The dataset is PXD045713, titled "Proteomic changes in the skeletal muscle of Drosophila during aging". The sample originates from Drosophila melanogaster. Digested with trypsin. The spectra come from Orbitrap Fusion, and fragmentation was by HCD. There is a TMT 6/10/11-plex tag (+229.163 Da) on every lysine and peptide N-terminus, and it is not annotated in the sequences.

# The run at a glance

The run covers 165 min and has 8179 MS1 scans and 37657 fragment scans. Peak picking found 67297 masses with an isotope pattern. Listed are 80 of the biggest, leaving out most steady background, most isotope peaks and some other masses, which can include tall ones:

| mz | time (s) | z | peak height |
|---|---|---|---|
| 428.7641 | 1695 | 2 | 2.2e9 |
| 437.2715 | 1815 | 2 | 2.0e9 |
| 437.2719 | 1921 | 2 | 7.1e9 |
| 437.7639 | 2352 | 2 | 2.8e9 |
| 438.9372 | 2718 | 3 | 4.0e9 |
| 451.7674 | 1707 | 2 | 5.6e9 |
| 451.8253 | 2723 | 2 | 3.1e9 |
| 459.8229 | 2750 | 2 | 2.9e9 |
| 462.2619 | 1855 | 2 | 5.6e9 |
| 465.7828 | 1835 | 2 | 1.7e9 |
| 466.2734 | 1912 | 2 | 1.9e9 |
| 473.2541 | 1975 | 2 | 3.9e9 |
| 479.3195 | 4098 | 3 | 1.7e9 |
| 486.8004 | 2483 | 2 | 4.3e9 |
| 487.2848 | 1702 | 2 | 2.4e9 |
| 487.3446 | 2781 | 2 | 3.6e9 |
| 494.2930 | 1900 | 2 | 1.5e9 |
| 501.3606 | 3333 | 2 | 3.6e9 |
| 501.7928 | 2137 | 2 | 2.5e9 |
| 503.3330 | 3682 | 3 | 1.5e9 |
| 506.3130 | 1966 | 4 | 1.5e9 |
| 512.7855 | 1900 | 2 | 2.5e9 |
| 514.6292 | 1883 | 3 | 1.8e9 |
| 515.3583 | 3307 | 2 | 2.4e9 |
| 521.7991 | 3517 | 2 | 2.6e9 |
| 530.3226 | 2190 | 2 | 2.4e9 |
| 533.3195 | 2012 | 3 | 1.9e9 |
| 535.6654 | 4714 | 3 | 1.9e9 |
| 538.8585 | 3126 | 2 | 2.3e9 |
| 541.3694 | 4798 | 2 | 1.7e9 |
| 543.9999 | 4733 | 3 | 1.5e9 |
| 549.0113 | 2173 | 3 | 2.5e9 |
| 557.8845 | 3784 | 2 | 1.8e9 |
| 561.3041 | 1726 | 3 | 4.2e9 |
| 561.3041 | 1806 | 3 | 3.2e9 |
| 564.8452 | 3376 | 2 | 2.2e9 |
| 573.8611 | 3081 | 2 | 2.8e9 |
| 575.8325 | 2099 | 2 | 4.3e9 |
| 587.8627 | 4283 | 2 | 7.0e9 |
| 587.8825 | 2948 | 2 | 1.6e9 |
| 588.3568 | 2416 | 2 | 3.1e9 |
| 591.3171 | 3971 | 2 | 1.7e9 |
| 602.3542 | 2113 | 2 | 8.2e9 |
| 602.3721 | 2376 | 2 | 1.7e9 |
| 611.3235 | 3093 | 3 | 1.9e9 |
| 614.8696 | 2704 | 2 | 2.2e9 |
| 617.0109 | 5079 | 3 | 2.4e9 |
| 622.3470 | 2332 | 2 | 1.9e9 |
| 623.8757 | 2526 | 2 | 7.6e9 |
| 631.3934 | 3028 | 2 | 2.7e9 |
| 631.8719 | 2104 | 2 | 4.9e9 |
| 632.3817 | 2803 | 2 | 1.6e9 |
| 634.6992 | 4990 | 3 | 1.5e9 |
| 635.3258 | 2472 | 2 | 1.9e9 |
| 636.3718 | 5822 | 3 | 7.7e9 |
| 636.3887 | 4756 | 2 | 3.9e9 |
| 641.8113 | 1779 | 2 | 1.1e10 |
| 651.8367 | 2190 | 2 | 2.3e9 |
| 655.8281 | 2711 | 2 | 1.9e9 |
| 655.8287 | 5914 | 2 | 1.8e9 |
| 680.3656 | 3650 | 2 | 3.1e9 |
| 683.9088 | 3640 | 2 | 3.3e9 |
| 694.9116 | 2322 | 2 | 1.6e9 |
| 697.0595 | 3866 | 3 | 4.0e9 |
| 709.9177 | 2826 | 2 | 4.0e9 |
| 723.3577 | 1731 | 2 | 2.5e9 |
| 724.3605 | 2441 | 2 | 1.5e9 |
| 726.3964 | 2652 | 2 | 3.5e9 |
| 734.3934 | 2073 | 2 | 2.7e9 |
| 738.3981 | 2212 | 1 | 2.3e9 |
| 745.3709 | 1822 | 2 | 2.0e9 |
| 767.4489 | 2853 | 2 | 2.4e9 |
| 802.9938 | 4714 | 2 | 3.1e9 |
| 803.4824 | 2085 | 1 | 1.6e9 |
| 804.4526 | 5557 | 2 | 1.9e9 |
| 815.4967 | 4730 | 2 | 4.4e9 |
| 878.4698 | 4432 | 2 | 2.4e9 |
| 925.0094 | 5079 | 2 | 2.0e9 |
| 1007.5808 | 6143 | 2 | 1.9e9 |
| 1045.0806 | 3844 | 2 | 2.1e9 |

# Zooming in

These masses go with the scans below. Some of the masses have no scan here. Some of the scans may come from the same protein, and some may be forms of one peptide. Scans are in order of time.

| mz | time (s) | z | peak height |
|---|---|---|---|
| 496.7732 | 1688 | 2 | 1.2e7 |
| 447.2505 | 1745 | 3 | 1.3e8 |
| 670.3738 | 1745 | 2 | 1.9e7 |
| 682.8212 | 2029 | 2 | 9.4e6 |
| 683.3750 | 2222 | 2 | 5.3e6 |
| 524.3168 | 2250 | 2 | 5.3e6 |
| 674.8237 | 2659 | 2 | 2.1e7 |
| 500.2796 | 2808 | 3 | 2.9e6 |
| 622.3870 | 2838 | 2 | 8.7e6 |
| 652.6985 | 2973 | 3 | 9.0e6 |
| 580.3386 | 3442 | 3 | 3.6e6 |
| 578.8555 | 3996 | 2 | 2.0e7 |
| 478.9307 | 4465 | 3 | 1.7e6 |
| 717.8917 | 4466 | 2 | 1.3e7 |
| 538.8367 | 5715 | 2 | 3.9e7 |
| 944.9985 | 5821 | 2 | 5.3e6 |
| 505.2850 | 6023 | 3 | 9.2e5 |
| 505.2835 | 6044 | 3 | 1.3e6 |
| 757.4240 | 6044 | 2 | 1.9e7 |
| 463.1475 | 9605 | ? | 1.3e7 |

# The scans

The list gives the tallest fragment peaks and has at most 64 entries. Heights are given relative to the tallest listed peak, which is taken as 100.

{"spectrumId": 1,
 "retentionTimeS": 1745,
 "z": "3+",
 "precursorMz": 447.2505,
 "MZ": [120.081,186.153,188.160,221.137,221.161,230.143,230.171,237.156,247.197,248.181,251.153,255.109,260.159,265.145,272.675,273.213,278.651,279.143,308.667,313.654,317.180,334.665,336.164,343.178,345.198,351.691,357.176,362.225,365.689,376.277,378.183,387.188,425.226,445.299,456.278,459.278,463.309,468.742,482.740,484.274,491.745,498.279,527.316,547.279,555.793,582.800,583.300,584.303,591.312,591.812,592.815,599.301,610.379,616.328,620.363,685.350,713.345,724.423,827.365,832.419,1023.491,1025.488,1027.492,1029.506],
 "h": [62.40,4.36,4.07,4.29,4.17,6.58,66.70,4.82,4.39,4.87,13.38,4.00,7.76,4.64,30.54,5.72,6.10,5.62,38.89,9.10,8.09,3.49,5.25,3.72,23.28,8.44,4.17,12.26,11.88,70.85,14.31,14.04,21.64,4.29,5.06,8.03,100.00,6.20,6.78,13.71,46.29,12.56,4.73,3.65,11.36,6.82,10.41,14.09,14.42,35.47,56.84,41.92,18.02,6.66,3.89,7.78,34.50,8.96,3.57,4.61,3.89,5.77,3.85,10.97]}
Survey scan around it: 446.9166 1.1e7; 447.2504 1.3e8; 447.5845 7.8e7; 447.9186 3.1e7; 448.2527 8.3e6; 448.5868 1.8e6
Possible identities:
* DRDNFSK - 99%
Protein: Elongation factor G, mitochondrial (mEFG1, Q9VM33)
Ions assigned: y1 376.277, y2 463.309, y3 610.379, y4 724.423, y6^2+ 498.279, b1 345.198, b2^2+ 251.153, b3 616.328, b3^2+ 308.667, b4^2+ 365.689, b6^2+ 482.740, y2-H2O 445.299, b2-NH3 484.274, b3-NH3 599.301, b4-NH3 713.345, b4-NH3^2+ 357.176, immonium F 120.081, whole tag 230.171

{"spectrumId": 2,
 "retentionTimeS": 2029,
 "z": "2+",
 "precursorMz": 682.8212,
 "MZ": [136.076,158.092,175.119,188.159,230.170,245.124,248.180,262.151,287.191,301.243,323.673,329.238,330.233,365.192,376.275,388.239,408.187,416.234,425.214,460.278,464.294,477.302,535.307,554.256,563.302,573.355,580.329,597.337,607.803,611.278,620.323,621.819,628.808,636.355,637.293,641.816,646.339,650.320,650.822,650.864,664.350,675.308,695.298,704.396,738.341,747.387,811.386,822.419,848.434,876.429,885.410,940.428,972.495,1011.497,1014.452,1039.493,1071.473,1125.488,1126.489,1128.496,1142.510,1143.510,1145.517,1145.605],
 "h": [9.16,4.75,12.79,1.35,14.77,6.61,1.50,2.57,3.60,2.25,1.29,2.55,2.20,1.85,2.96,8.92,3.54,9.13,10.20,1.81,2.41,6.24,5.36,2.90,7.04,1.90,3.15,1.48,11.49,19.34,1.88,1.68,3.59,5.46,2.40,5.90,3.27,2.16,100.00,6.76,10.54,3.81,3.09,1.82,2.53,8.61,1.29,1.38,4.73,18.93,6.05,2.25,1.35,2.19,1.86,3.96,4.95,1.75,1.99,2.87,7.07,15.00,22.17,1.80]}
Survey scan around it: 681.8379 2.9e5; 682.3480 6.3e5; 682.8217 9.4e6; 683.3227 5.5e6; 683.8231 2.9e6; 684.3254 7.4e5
Possible identities:
* GEFTM[+15.9949]EYSR - 99%
Protein: Elongation factor G, mitochondrial (mEFG1, Q9VM33)
Ions assigned: y1 175.119, y2 262.151, y3 425.214, y4 554.256, b1 287.191, b2 416.234, b3 563.302, b4 664.350, b5 811.386, b6 940.428, y1-NH3 158.092, y2-NH3 245.124, y3-NH3 408.187, y5-CH4SO 637.293, y6-CH4SO 738.341, y7-CH4SO 885.410, y8-CH4SO 1014.452, b4-H2O 646.339, b5-CH4SO 747.387, b6-CH4SO 876.429, b7-CH4SO 1039.493, a2 388.239, a3 535.307, a4 636.355, precursor-CH4SO^2+ 650.822, immonium Y 136.076, whole tag 230.170

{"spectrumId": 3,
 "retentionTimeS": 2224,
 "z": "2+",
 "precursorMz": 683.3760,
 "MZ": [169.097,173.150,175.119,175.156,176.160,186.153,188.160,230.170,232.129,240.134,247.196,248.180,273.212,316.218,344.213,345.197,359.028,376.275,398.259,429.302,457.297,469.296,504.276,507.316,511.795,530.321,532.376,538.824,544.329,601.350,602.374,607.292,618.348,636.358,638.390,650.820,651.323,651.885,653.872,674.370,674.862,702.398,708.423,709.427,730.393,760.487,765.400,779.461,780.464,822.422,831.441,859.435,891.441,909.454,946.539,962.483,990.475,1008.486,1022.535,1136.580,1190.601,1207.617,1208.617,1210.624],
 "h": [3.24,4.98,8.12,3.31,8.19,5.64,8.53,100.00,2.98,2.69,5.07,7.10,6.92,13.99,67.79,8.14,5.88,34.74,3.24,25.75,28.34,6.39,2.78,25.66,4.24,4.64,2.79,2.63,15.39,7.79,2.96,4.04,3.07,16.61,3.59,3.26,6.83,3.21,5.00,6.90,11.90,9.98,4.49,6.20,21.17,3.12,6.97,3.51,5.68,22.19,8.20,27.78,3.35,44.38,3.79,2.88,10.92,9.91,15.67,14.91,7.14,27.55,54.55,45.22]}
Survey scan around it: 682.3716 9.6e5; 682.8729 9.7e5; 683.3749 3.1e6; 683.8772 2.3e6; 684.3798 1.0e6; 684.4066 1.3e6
Possible identities:
* NISGEEMK - 99%
Protein: DNA repair protein Rad21 (vtd, Q9UB09)
Ions assigned: y1 376.275, y2 507.316, y3 636.358, y4 765.400, y5 822.422, y6 909.454, y7 1022.535, b1 344.213, b2 457.297, b3 544.329, b4 601.350, b5 730.393, b6 859.435, b7 990.475, y3-H2O 618.348, y6-H2O 891.441, a1 316.218, a2 429.302, a5 702.398, a6 831.441, a7 962.483, precursor-H2O^2+ 674.370, precursor-NH3^2+ 674.862, whole tag 230.170

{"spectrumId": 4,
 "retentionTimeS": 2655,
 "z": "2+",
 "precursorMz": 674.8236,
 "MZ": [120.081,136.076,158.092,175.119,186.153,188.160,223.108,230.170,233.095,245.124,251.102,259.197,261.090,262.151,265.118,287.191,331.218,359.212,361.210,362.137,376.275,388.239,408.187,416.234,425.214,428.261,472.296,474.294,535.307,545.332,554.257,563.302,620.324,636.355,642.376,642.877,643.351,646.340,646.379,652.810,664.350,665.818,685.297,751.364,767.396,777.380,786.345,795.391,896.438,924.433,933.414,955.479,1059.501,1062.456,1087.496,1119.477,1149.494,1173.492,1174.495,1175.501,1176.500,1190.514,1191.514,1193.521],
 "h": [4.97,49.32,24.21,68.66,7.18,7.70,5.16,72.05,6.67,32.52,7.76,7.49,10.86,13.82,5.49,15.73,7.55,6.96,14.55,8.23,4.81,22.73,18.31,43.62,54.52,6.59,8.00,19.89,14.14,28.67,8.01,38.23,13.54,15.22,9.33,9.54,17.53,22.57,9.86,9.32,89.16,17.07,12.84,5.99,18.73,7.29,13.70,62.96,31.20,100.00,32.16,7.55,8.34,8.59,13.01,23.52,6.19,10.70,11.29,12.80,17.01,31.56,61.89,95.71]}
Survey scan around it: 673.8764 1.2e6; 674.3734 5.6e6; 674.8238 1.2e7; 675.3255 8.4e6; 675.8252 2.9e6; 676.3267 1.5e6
Against scan 2, the neutral mass is about 16.00 Da lighter. Recurring here: scan 2's b1, b2, b3, b4, y1, y2, y3 and y4. Shifted by that mass: that scan's b5 to 795.391, b6 to 924.433.
Possible identities:
* GEFTMEYSR - 99%
Protein: Elongation factor G, mitochondrial (mEFG1, Q9VM33)
Ions assigned: y1 175.119, y2 262.151, y3 425.214, y4 554.257, y5 685.297, y6 786.345, y7 933.414, y8 1062.456, b1 287.191, b2 416.234, b3 563.302, b4 664.350, b5 795.391, b6 924.433, b7 1087.496, y1-NH3 158.092, y2-NH3 245.124, y3-NH3 408.187, b4-H2O 646.340, b5-H2O 777.380, a1 259.197, a2 388.239, a3 535.307, a4 636.355, a5 767.396, a6 896.438, a7 1059.501, precursor-H2O^2+ 665.818, int. YS-CO 223.108, int. TM 233.095, int. YS 251.102, int. ME 261.090, int. TME 362.137, immonium F 120.081, immonium Y 136.076, whole tag 230.170

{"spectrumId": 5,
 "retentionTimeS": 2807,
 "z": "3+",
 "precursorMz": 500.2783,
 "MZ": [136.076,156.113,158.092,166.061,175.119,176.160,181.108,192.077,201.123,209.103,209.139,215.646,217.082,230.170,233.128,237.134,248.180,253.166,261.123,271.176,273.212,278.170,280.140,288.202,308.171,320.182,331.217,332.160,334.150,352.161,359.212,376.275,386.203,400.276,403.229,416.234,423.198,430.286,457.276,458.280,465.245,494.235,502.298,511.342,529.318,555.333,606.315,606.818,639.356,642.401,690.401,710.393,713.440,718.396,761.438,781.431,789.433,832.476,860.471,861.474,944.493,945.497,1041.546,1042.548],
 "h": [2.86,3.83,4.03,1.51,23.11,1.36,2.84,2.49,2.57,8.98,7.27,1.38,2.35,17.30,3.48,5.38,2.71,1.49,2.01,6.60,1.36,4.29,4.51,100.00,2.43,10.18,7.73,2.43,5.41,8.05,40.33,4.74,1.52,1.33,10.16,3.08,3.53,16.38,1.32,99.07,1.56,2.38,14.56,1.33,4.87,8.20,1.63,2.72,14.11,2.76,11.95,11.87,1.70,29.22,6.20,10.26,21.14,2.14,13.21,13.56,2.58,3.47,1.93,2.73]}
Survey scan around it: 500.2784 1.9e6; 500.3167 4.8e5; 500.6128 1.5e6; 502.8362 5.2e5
Possible identities:
* EVPYAAHVDIR - 99%
Protein: GPN-loop GTPase (Dmel\CG3704, Q9V3R3)
Ions assigned: y1 175.119, y2 288.202, y3 403.229, y4 502.298, y5 639.356, y5^2+ 320.182, y6 710.393, y7 781.431, y8 944.493, y9 1041.546, b1 359.212, b2 458.280, b3 555.333, b4 718.396, b5 789.433, b6 860.471, b9^2+ 606.315, y1-NH3 158.092, y2-NH3 271.176, y3-NH3 386.203, a1 331.217, a2 430.286, a4 690.401, a5 761.438, a6 832.476, int. AH-CO 181.108, int. AH 209.103, int. HV-CO 209.139, int. PY-CO 233.128, int. HV 237.134, int. PY 261.123, int. AAH 280.140, int. AHV 308.171, int. PYA 332.160, int. HVD 352.161, int. AHVD 423.198, int. HVDI 465.245, immonium Y 136.076, whole tag 230.170, b6 M+1 861.474

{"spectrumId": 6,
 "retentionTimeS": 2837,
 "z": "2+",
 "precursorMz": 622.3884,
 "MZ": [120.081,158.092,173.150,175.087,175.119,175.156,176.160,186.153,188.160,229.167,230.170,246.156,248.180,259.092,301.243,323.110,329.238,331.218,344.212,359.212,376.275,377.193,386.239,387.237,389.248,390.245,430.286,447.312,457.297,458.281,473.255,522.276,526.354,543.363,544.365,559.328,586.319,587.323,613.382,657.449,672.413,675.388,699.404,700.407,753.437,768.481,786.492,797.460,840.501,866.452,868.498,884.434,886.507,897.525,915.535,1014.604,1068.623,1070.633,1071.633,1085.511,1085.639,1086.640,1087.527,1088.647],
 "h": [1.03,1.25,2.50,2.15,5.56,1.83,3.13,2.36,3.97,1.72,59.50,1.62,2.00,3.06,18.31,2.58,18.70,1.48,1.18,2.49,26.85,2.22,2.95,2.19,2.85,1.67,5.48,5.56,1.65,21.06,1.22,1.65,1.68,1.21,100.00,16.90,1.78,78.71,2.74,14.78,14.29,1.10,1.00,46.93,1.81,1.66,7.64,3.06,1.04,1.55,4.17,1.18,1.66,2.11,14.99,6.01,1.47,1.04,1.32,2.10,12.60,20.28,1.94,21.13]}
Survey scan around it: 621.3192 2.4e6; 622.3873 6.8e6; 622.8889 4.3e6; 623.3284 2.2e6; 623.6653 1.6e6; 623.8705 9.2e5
Possible identities:
* VEEIPAK - 99%
Protein: Uncharacterized protein, isoform D (CG12604, Q9VZN0)
Ions assigned: y1 376.275, y2 447.312, y3 544.365, y4 657.449, y5 786.492, y6 915.535, b1 329.238, b2 458.281, b3 587.323, b4 700.407, b5 797.460, b6 868.498, y3-H2O 526.354, y5-H2O 768.481, y6-H2O 897.525, a1 301.243, a2 430.286, a3 559.328, a4 672.413, a6 840.501, precursor-H2O^2+ 613.382, int. EE 259.092, whole tag 230.170

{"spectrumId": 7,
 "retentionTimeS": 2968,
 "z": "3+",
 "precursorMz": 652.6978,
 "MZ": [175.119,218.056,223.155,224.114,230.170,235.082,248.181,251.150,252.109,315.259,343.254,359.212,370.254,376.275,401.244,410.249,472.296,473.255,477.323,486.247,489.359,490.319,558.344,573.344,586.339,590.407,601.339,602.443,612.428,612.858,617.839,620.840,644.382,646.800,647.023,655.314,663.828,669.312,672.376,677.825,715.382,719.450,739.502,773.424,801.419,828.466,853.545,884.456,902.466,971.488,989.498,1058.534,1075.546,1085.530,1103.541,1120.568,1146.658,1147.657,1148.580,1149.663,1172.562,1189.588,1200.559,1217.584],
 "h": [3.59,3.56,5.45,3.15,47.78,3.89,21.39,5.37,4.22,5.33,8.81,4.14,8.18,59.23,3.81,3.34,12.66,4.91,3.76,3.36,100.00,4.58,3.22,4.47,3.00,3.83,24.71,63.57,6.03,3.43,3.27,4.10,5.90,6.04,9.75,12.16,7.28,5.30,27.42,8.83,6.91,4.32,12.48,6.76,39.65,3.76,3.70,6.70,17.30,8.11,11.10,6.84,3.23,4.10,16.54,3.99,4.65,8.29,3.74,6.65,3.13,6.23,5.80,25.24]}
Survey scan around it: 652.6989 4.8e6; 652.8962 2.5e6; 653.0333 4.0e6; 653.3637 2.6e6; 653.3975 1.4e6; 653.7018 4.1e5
Possible identities:
* LEEAETSNNHLLK - 99%
Protein: LD07988p (Dmel\CG8578, Q9VXN3)
Ions assigned: y1 376.275, y2 489.359, y3 602.443, y4 739.502, y4^2+ 370.254, y5 853.545, b1 343.254, b2 472.296, b3 601.339, b4 672.376, b5 801.419, b6 902.466, b7 989.498, b8 1103.541, b9 1217.584, b10^2+ 677.825, b6-H2O 884.456, b7-H2O 971.488, b8-H2O 1085.530, b9-NH3 1200.559, b10-NH3^2+ 669.312, a1 315.259, a3 573.344, a4 644.382, a5 773.424, a8 1075.546, a9 1189.588, precursor-NH3^3+ 647.023, int. HL-CO 223.155, int. NH-CO 224.114, int. HL 251.150, int. NH 252.109, whole tag 230.170

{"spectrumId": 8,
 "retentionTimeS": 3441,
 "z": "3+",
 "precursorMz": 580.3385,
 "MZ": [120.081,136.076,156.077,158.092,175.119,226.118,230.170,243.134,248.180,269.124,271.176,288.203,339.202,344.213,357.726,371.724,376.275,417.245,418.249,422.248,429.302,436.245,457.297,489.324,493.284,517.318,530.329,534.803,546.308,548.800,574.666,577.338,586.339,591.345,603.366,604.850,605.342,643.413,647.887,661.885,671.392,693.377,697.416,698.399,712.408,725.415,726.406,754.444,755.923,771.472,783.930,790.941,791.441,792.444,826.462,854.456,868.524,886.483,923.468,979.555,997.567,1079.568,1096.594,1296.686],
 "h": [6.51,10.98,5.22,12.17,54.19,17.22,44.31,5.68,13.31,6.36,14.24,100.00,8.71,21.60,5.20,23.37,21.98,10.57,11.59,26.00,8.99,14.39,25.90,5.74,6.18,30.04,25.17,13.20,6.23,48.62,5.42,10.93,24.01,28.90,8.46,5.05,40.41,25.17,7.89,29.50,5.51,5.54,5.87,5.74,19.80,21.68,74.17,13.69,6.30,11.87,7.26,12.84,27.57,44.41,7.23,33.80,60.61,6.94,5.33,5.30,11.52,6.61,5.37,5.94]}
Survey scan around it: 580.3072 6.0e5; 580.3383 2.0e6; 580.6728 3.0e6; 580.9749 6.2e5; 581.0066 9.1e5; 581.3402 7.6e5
Possible identities:
* NIEREPQIIELR - 99%
Protein: LD45836p (Vps37B, Q9VN88)
Ions assigned: y1 175.119, y2 288.203, y3 417.245, y4 530.329, y5 643.413, y6 771.472, y7 868.524, y8 997.567, y9^2+ 577.338, y11^2+ 698.399, b1 344.213, b2 457.297, b3 586.339, b4^2+ 371.724, b5^2+ 436.245, b7 1096.594, b7^2+ 548.800, b8^2+ 605.342, b9^2+ 661.885, b10^2+ 726.406, y1-NH3 158.092, y2-NH3 271.176, y6-NH3 754.444, y8-H2O 979.555, b4-NH3 725.415, b5-NH3 854.456, b7-NH3 1079.568, a2 429.302, precursor-NH3^3+ 574.666, int. PQ 226.118, int. IE 243.134, int. PQI 339.202, whole tag 230.170

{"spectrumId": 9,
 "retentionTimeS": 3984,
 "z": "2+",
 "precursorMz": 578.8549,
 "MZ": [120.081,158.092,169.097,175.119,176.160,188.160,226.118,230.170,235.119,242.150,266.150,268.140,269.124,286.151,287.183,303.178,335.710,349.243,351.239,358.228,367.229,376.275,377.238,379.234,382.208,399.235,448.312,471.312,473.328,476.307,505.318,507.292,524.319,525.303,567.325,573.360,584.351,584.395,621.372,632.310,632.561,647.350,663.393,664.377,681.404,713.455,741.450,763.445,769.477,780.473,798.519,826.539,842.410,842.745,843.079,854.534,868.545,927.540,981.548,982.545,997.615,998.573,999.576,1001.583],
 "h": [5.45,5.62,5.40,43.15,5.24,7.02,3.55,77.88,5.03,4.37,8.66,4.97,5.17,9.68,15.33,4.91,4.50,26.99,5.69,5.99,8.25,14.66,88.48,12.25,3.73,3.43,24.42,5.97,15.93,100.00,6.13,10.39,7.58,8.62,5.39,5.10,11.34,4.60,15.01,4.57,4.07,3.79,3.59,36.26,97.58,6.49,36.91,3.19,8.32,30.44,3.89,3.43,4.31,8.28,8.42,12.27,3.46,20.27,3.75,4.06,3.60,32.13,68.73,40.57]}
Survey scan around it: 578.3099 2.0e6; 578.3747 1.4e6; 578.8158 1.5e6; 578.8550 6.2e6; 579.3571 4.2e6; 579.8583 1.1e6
Possible identities:
* FVPPALQR - 99%
Protein: NAD(P)H-hydrate epimerase (Naxe, Q9W2Y3)
Ions assigned: y1 175.119, y2 303.178, y5 584.351, y6 681.404, y7 780.473, b1 377.238, b2 476.307, b3 573.360, b5 741.450, b6 854.534, y1-NH3 158.092, y2-NH3 286.151, y3-NH3 399.235, y5-NH3 567.325, y6-NH3 664.377, y7-NH3 763.445, a1 349.243, a2 448.312, a5 713.455, a6 826.539, int. PA 169.097, int. LQ 242.150, int. PPA 266.150, int. PPAL 379.234, int. PPALQ 507.292, immonium F 120.081, whole tag 230.170

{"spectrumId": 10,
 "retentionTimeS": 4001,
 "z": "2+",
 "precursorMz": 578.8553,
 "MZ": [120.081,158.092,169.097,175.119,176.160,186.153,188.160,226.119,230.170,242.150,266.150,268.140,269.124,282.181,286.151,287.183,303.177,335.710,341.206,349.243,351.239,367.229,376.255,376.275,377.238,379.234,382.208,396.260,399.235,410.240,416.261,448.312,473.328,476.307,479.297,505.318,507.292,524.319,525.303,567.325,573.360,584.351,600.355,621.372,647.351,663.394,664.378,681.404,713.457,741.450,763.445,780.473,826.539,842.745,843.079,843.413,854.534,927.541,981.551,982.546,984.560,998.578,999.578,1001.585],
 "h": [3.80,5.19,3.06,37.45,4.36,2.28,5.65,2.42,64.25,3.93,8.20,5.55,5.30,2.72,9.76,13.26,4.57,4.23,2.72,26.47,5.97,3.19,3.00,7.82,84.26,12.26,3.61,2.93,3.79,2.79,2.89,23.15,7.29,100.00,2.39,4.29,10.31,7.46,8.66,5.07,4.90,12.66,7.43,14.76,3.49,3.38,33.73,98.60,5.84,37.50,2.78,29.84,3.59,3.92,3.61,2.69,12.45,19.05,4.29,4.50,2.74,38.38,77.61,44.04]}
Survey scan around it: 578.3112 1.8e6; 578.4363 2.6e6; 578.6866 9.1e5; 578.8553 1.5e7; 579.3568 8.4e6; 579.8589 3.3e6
Same precursor as scan 9 and at about the same time. Shared peaks include that scan's b3, b5, b6, y1, y2, y5, y6 and y7.
Possible identities:
* FVPPALQR - 99%
Protein: NAD(P)H-hydrate epimerase (Naxe, Q9W2Y3)
Ions assigned: y1 175.119, y2 303.177, y3 416.261, y5 584.351, y6 681.404, y6^2+ 341.206, y7 780.473, b1 377.238, b2 476.307, b3 573.360, b5 741.450, b6 854.534, y1-NH3 158.092, y2-NH3 286.151, y3-NH3 399.235, y5-NH3 567.325, y6-NH3 664.378, y7-NH3 763.445, a1 349.243, a2 448.312, a5 713.457, a6 826.539, int. PA 169.097, int. LQ 242.150, int. PPA 266.150, int. PAL 282.181, int. PPAL 379.234, int. PALQ 410.240, int. PPALQ 507.292, immonium F 120.081, whole tag 230.170

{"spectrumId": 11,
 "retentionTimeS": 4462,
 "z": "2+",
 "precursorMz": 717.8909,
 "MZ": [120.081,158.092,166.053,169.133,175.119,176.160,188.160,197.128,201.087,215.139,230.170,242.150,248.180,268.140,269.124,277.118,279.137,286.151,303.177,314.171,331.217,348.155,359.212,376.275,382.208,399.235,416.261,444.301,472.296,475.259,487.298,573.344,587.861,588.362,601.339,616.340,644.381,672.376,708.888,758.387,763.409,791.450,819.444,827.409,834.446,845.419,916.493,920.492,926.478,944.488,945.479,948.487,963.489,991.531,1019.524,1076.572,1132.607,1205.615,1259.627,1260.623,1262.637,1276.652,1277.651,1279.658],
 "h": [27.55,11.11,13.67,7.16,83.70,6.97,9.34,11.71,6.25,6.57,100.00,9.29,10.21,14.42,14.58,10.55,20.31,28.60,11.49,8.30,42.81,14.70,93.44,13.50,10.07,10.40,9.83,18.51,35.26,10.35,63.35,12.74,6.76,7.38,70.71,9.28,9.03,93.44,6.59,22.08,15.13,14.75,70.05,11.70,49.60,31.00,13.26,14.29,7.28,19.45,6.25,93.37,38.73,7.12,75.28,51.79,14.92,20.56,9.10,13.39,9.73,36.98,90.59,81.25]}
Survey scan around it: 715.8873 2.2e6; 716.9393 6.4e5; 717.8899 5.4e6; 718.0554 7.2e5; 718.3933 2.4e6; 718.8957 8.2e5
Possible identities:
* EIEAFEALQR - 99%
Protein: ethanolamine-phosphate cytidylyltransferase (Pect, Q9VK25)
Ions assigned: y1 175.119, y2 303.177, y3 416.261, y4 487.298, y5 616.340, y6 763.409, y6^2+ 382.208, y7 834.446, y8 963.489, y9 1076.572, b1 359.212, b2 472.296, b3 601.339, b4 672.376, b5 819.444, b6 948.487, b7 1019.524, b8 1132.607, y1-NH3 158.092, y2-NH3 286.151, y3-NH3 399.235, y8-H2O 945.479, a1 331.217, a2 444.301, a3 573.344, a4 644.381, a5 791.450, a6 920.492, a7 991.531, precursor-H2O^2+ 708.888, int. EA 201.087, int. LQ 242.150, int. FE 277.118, int. IEA 314.171, int. EAF 348.155, immonium F 120.081, whole tag 230.170

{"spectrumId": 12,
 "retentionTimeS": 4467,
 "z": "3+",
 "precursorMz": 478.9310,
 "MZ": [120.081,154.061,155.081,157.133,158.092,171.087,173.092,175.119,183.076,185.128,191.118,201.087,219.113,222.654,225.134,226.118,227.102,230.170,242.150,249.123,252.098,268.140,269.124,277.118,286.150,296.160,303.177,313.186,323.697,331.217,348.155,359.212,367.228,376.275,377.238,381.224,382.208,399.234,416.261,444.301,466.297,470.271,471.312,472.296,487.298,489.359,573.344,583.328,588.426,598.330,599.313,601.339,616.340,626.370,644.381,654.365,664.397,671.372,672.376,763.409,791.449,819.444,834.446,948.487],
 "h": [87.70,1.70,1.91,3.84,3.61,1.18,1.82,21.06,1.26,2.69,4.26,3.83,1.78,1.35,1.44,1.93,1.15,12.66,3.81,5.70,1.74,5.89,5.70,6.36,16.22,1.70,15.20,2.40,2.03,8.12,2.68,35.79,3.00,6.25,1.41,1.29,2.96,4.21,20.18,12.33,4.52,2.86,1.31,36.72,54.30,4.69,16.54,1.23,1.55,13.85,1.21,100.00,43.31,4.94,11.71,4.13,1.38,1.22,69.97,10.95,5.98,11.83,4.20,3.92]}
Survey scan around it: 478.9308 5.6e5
Same neutral mass as scan 11, in a different charge state and at about the same time. Recurring here: scan 11's y1, y2, y3, y4, y5, y6, y6^2+ and y7.
Possible identities:
* EIEAFEALQR - 99%
Protein: ethanolamine-phosphate cytidylyltransferase (Pect, Q9VK25)
Ions assigned: y1 175.119, y2 303.177, y3 416.261, y4 487.298, y5 616.340, y6 763.409, y6^2+ 382.208, y7 834.446, b1 359.212, b2 472.296, b3 601.339, b4 672.376, b5 819.444, b6 948.487, y1-NH3 158.092, y2-NH3 286.150, y3-NH3 399.234, y4-NH3 470.271, y5-H2O 598.330, y5-NH3 599.313, b3-H2O 583.328, b4-H2O 654.365, a1 331.217, a2 444.301, a3 573.344, a4 644.381, a5 791.449, int. AL-CO 157.133, int. EA-CO 173.092, int. EA-H2O 183.076, int. AL 185.128, int. AF-CO 191.118, int. EA 201.087, int. AF 219.113, int. LQ 242.150, int. FE-CO 249.123, int. FE 277.118, int. ALQ 313.186, int. EAF 348.155, immonium F 120.081, whole tag 230.170

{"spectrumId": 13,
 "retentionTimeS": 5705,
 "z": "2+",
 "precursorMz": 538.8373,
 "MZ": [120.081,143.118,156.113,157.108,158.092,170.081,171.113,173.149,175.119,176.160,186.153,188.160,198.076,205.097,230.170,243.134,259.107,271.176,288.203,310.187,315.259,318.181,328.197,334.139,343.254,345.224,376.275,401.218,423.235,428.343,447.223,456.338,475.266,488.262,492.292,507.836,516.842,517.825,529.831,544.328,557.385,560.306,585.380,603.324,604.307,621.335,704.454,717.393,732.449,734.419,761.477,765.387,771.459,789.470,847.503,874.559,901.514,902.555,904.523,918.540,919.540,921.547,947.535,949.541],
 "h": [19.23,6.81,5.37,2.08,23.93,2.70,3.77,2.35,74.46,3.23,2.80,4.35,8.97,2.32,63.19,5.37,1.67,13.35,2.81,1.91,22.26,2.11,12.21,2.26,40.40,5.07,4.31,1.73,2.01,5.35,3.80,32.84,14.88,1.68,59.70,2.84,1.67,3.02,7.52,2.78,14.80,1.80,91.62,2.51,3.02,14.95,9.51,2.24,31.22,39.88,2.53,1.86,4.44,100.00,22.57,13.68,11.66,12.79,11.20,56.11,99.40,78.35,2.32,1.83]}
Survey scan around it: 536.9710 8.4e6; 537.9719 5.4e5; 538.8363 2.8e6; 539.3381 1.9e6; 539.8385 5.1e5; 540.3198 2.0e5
Possible identities:
* LLEFGLR - 99%
Protein: Nicotinate phosphoribosyltransferase (Naprt, Q9VQX4)
Ions assigned: y1 175.119, y2 288.203, y3 345.224, y4 492.292, y5 621.335, y6 734.419, b1 343.254, b2 456.338, b3 585.380, b4 732.449, b5 789.470, b6 902.555, y1-H2O 157.108, y1-NH3 158.092, y2-NH3 271.176, y3-NH3 328.197, y4-NH3 475.266, y5-H2O 603.324, y5-NH3 604.307, y6-NH3 717.393, b5-H2O 771.459, a1 315.259, a2 428.343, a3 557.385, a4 704.454, a5 761.477, a6 874.559, precursor-H2O^2+ 529.831, int. GL-CO 143.118, int. GL 171.113, int. FG 205.097, int. LE 243.134, int. FGL 318.181, int. EFG 334.139, int. LEFG 447.223, immonium F 120.081, whole tag 230.170

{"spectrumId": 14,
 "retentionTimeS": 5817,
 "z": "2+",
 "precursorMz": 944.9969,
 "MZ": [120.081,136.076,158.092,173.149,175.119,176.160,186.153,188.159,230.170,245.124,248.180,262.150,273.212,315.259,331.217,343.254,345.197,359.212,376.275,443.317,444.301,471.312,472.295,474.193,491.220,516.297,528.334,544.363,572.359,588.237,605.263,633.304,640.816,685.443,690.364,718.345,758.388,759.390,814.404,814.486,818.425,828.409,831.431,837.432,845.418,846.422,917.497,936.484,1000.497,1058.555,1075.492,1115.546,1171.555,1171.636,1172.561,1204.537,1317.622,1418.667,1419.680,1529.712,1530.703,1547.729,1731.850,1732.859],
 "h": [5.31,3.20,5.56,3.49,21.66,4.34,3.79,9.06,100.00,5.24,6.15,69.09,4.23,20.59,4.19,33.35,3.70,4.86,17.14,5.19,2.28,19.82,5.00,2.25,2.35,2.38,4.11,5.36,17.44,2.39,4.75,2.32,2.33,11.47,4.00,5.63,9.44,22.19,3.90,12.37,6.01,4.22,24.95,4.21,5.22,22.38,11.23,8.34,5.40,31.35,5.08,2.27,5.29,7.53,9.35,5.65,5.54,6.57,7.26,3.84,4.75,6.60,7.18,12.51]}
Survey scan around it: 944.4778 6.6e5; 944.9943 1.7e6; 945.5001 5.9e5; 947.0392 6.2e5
Possible identities:
* LQTLEEDILNNDSR - 99%
Protein: Vacuolar protein sorting 33B (Vps33B, Q9VBR1)
Ions assigned: y1 175.119, y2 262.150, y4 491.220, y5 605.263, y6 718.345, y7 831.431, y9 1075.492, y10 1204.537, y11 1317.622, y12 1418.667, b1 343.254, b2 471.312, b3 572.359, b4 685.443, b5 814.486, b7 1058.555, b8 1171.636, y1-NH3 158.092, y2-NH3 245.124, y4-NH3 474.193, y5-NH3 588.237, y7-NH3 814.404, y13-NH3 1529.712, a1 315.259, a2 443.317, a3 544.363, precursor-NH3^2+ 936.484, whole tag 230.170, y12 M+1 1419.680, y13-NH3 M+1 1530.703

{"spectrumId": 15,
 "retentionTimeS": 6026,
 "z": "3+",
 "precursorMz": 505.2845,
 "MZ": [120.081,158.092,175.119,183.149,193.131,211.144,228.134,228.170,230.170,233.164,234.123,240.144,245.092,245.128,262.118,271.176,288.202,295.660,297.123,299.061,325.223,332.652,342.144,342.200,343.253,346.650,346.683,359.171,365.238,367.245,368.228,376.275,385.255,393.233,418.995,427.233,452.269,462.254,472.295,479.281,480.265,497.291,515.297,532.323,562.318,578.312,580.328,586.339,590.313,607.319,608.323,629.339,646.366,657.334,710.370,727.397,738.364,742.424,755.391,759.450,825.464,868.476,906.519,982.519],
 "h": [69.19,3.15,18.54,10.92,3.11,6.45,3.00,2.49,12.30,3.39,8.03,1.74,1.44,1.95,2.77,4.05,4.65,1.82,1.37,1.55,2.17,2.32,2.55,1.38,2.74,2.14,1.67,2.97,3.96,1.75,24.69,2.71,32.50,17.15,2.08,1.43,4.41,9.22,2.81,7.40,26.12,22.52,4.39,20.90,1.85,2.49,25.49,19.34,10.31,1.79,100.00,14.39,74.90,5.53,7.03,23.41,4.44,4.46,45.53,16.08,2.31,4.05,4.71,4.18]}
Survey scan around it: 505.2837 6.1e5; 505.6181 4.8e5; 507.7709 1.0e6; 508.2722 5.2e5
Possible identities:
* YSQFINFPIR - 99%
Protein: Heat shock protein 83 (Gp93, Q9VAY2)
Ions assigned: y1 175.119, y2 288.202, y3 385.255, y3^2+ 193.131, y4 532.323, y5 646.366, y6 759.450, y7 906.519, b1 393.233, b2 480.265, b3 608.323, b4 755.391, b5 868.476, b6 982.519, y1-NH3 158.092, y2-NH3 271.176, y3-H2O 367.245, y3-NH3 368.228, y4-NH3 515.297, y5-NH3 629.339, y6-NH3 742.424, b2-H2O 462.254, b3-H2O 590.313, b4-NH3 738.364, a1 365.238, a2 452.269, a3 580.328, a4 727.397, int. PI-CO 183.149, int. PI 211.144, int. IN 228.134, int. NF-CO 234.123, int. FP 245.128, int. NF 262.118, int. NFP 359.171, immonium F 120.081, whole tag 230.170

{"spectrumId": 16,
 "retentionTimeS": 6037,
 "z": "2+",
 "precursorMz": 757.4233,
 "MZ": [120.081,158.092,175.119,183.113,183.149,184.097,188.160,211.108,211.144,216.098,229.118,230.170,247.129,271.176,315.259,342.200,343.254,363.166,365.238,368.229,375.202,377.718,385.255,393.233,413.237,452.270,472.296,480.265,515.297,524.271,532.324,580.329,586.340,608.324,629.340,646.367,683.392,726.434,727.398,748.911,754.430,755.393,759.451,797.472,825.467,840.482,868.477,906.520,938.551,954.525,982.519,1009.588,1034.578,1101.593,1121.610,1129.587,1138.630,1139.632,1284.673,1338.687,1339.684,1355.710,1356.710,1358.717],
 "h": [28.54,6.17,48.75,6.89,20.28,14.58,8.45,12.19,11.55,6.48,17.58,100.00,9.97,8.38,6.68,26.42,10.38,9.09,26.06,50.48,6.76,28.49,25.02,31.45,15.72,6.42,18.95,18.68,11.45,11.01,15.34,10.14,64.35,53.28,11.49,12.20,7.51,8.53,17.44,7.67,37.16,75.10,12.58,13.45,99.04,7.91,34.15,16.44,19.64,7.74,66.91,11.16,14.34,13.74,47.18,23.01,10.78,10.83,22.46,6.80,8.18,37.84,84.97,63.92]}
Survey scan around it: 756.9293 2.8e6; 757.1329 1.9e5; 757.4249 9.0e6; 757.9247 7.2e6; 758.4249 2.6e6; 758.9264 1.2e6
Same neutral mass as scan 15, at another charge and at about the same time. Recurring here: scan 15's b5, b6, y1, y3, y4, y5, y6 and y7.
Possible identities:
* YSQFINFPIR - 99%
Protein: Heat shock protein 83 (Gp93, Q9VAY2)
Ions assigned: y1 175.119, y3 385.255, y4 532.324, y5 646.367, y6 759.451, y7 906.520, y8 1034.578, y9 1121.610, b1 393.233, b2 480.265, b3 608.324, b4 755.393, b5 868.477, b6 982.519, b7 1129.587, y1-NH3 158.092, y2-NH3 271.176, y3-NH3 368.229, y4-NH3 515.297, y5-NH3 629.340, a1 365.238, a2 452.270, a3 580.329, a4 727.398, a5 840.482, a6 954.525, a7 1101.593, precursor-NH3^2+ 748.911, int. PI-CO 183.149, int. PI 211.144, int. SQ 216.098, int. SQF 363.166, int. FIN 375.202, immonium F 120.081, whole tag 230.170

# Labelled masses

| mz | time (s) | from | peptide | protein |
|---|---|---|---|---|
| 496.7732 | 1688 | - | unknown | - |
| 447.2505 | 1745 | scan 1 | DRDNFSK | mEFG1 |
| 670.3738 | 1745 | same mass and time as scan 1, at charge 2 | DRDNFSK | mEFG1 |
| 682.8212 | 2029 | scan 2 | GEFTM[+15.9949]EYSR | mEFG1 |
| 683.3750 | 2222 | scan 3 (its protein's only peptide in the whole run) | NISGEEMK | vtd (rests on one peptide) |
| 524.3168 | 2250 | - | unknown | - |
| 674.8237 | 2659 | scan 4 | GEFTMEYSR | mEFG1 |
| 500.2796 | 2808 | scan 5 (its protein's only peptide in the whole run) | EVPYAAHVDIR | GPN-loop GTPase (Q9V3R3) (rests on one peptide) |
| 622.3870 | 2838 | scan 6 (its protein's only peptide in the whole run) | VEEIPAK | Uncharacterized protein, isoform D (Q9VZN0) (rests on one peptide) |
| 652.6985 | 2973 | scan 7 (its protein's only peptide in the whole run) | LEEAETSNNHLLK | LD07988p (Q9VXN3) (rests on one peptide) |
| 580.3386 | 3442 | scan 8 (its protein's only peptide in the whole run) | NIEREPQIIELR | Vps37B (rests on one peptide) |
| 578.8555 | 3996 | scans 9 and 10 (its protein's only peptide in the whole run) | FVPPALQR | Naxe (rests on one peptide) |
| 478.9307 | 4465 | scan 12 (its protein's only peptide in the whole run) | EIEAFEALQR | Pect (rests on one peptide) |
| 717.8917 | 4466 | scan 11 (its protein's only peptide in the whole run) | EIEAFEALQR | Pect (rests on one peptide) |
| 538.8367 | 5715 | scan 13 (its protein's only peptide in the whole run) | LLEFGLR | Naprt (rests on one peptide) |
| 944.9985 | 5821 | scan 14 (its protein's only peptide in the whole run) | LQTLEEDILNNDSR | Vps33B (rests on one peptide) |
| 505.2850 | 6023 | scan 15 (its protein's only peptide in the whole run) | YSQFINFPIR | Gp93 (rests on one peptide) |
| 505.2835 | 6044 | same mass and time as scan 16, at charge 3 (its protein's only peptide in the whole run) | YSQFINFPIR | Gp93 (rests on one peptide) |
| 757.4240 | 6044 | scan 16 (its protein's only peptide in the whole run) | YSQFINFPIR | Gp93 (rests on one peptide) |
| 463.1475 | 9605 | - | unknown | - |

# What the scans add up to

- Scans 1, 2 and 4: 2 peptides of Elongation factor G, mitochondrial (mEFG1, Q9VM33). These scans cover residues 456-462 and 705-713 of its 745 residues.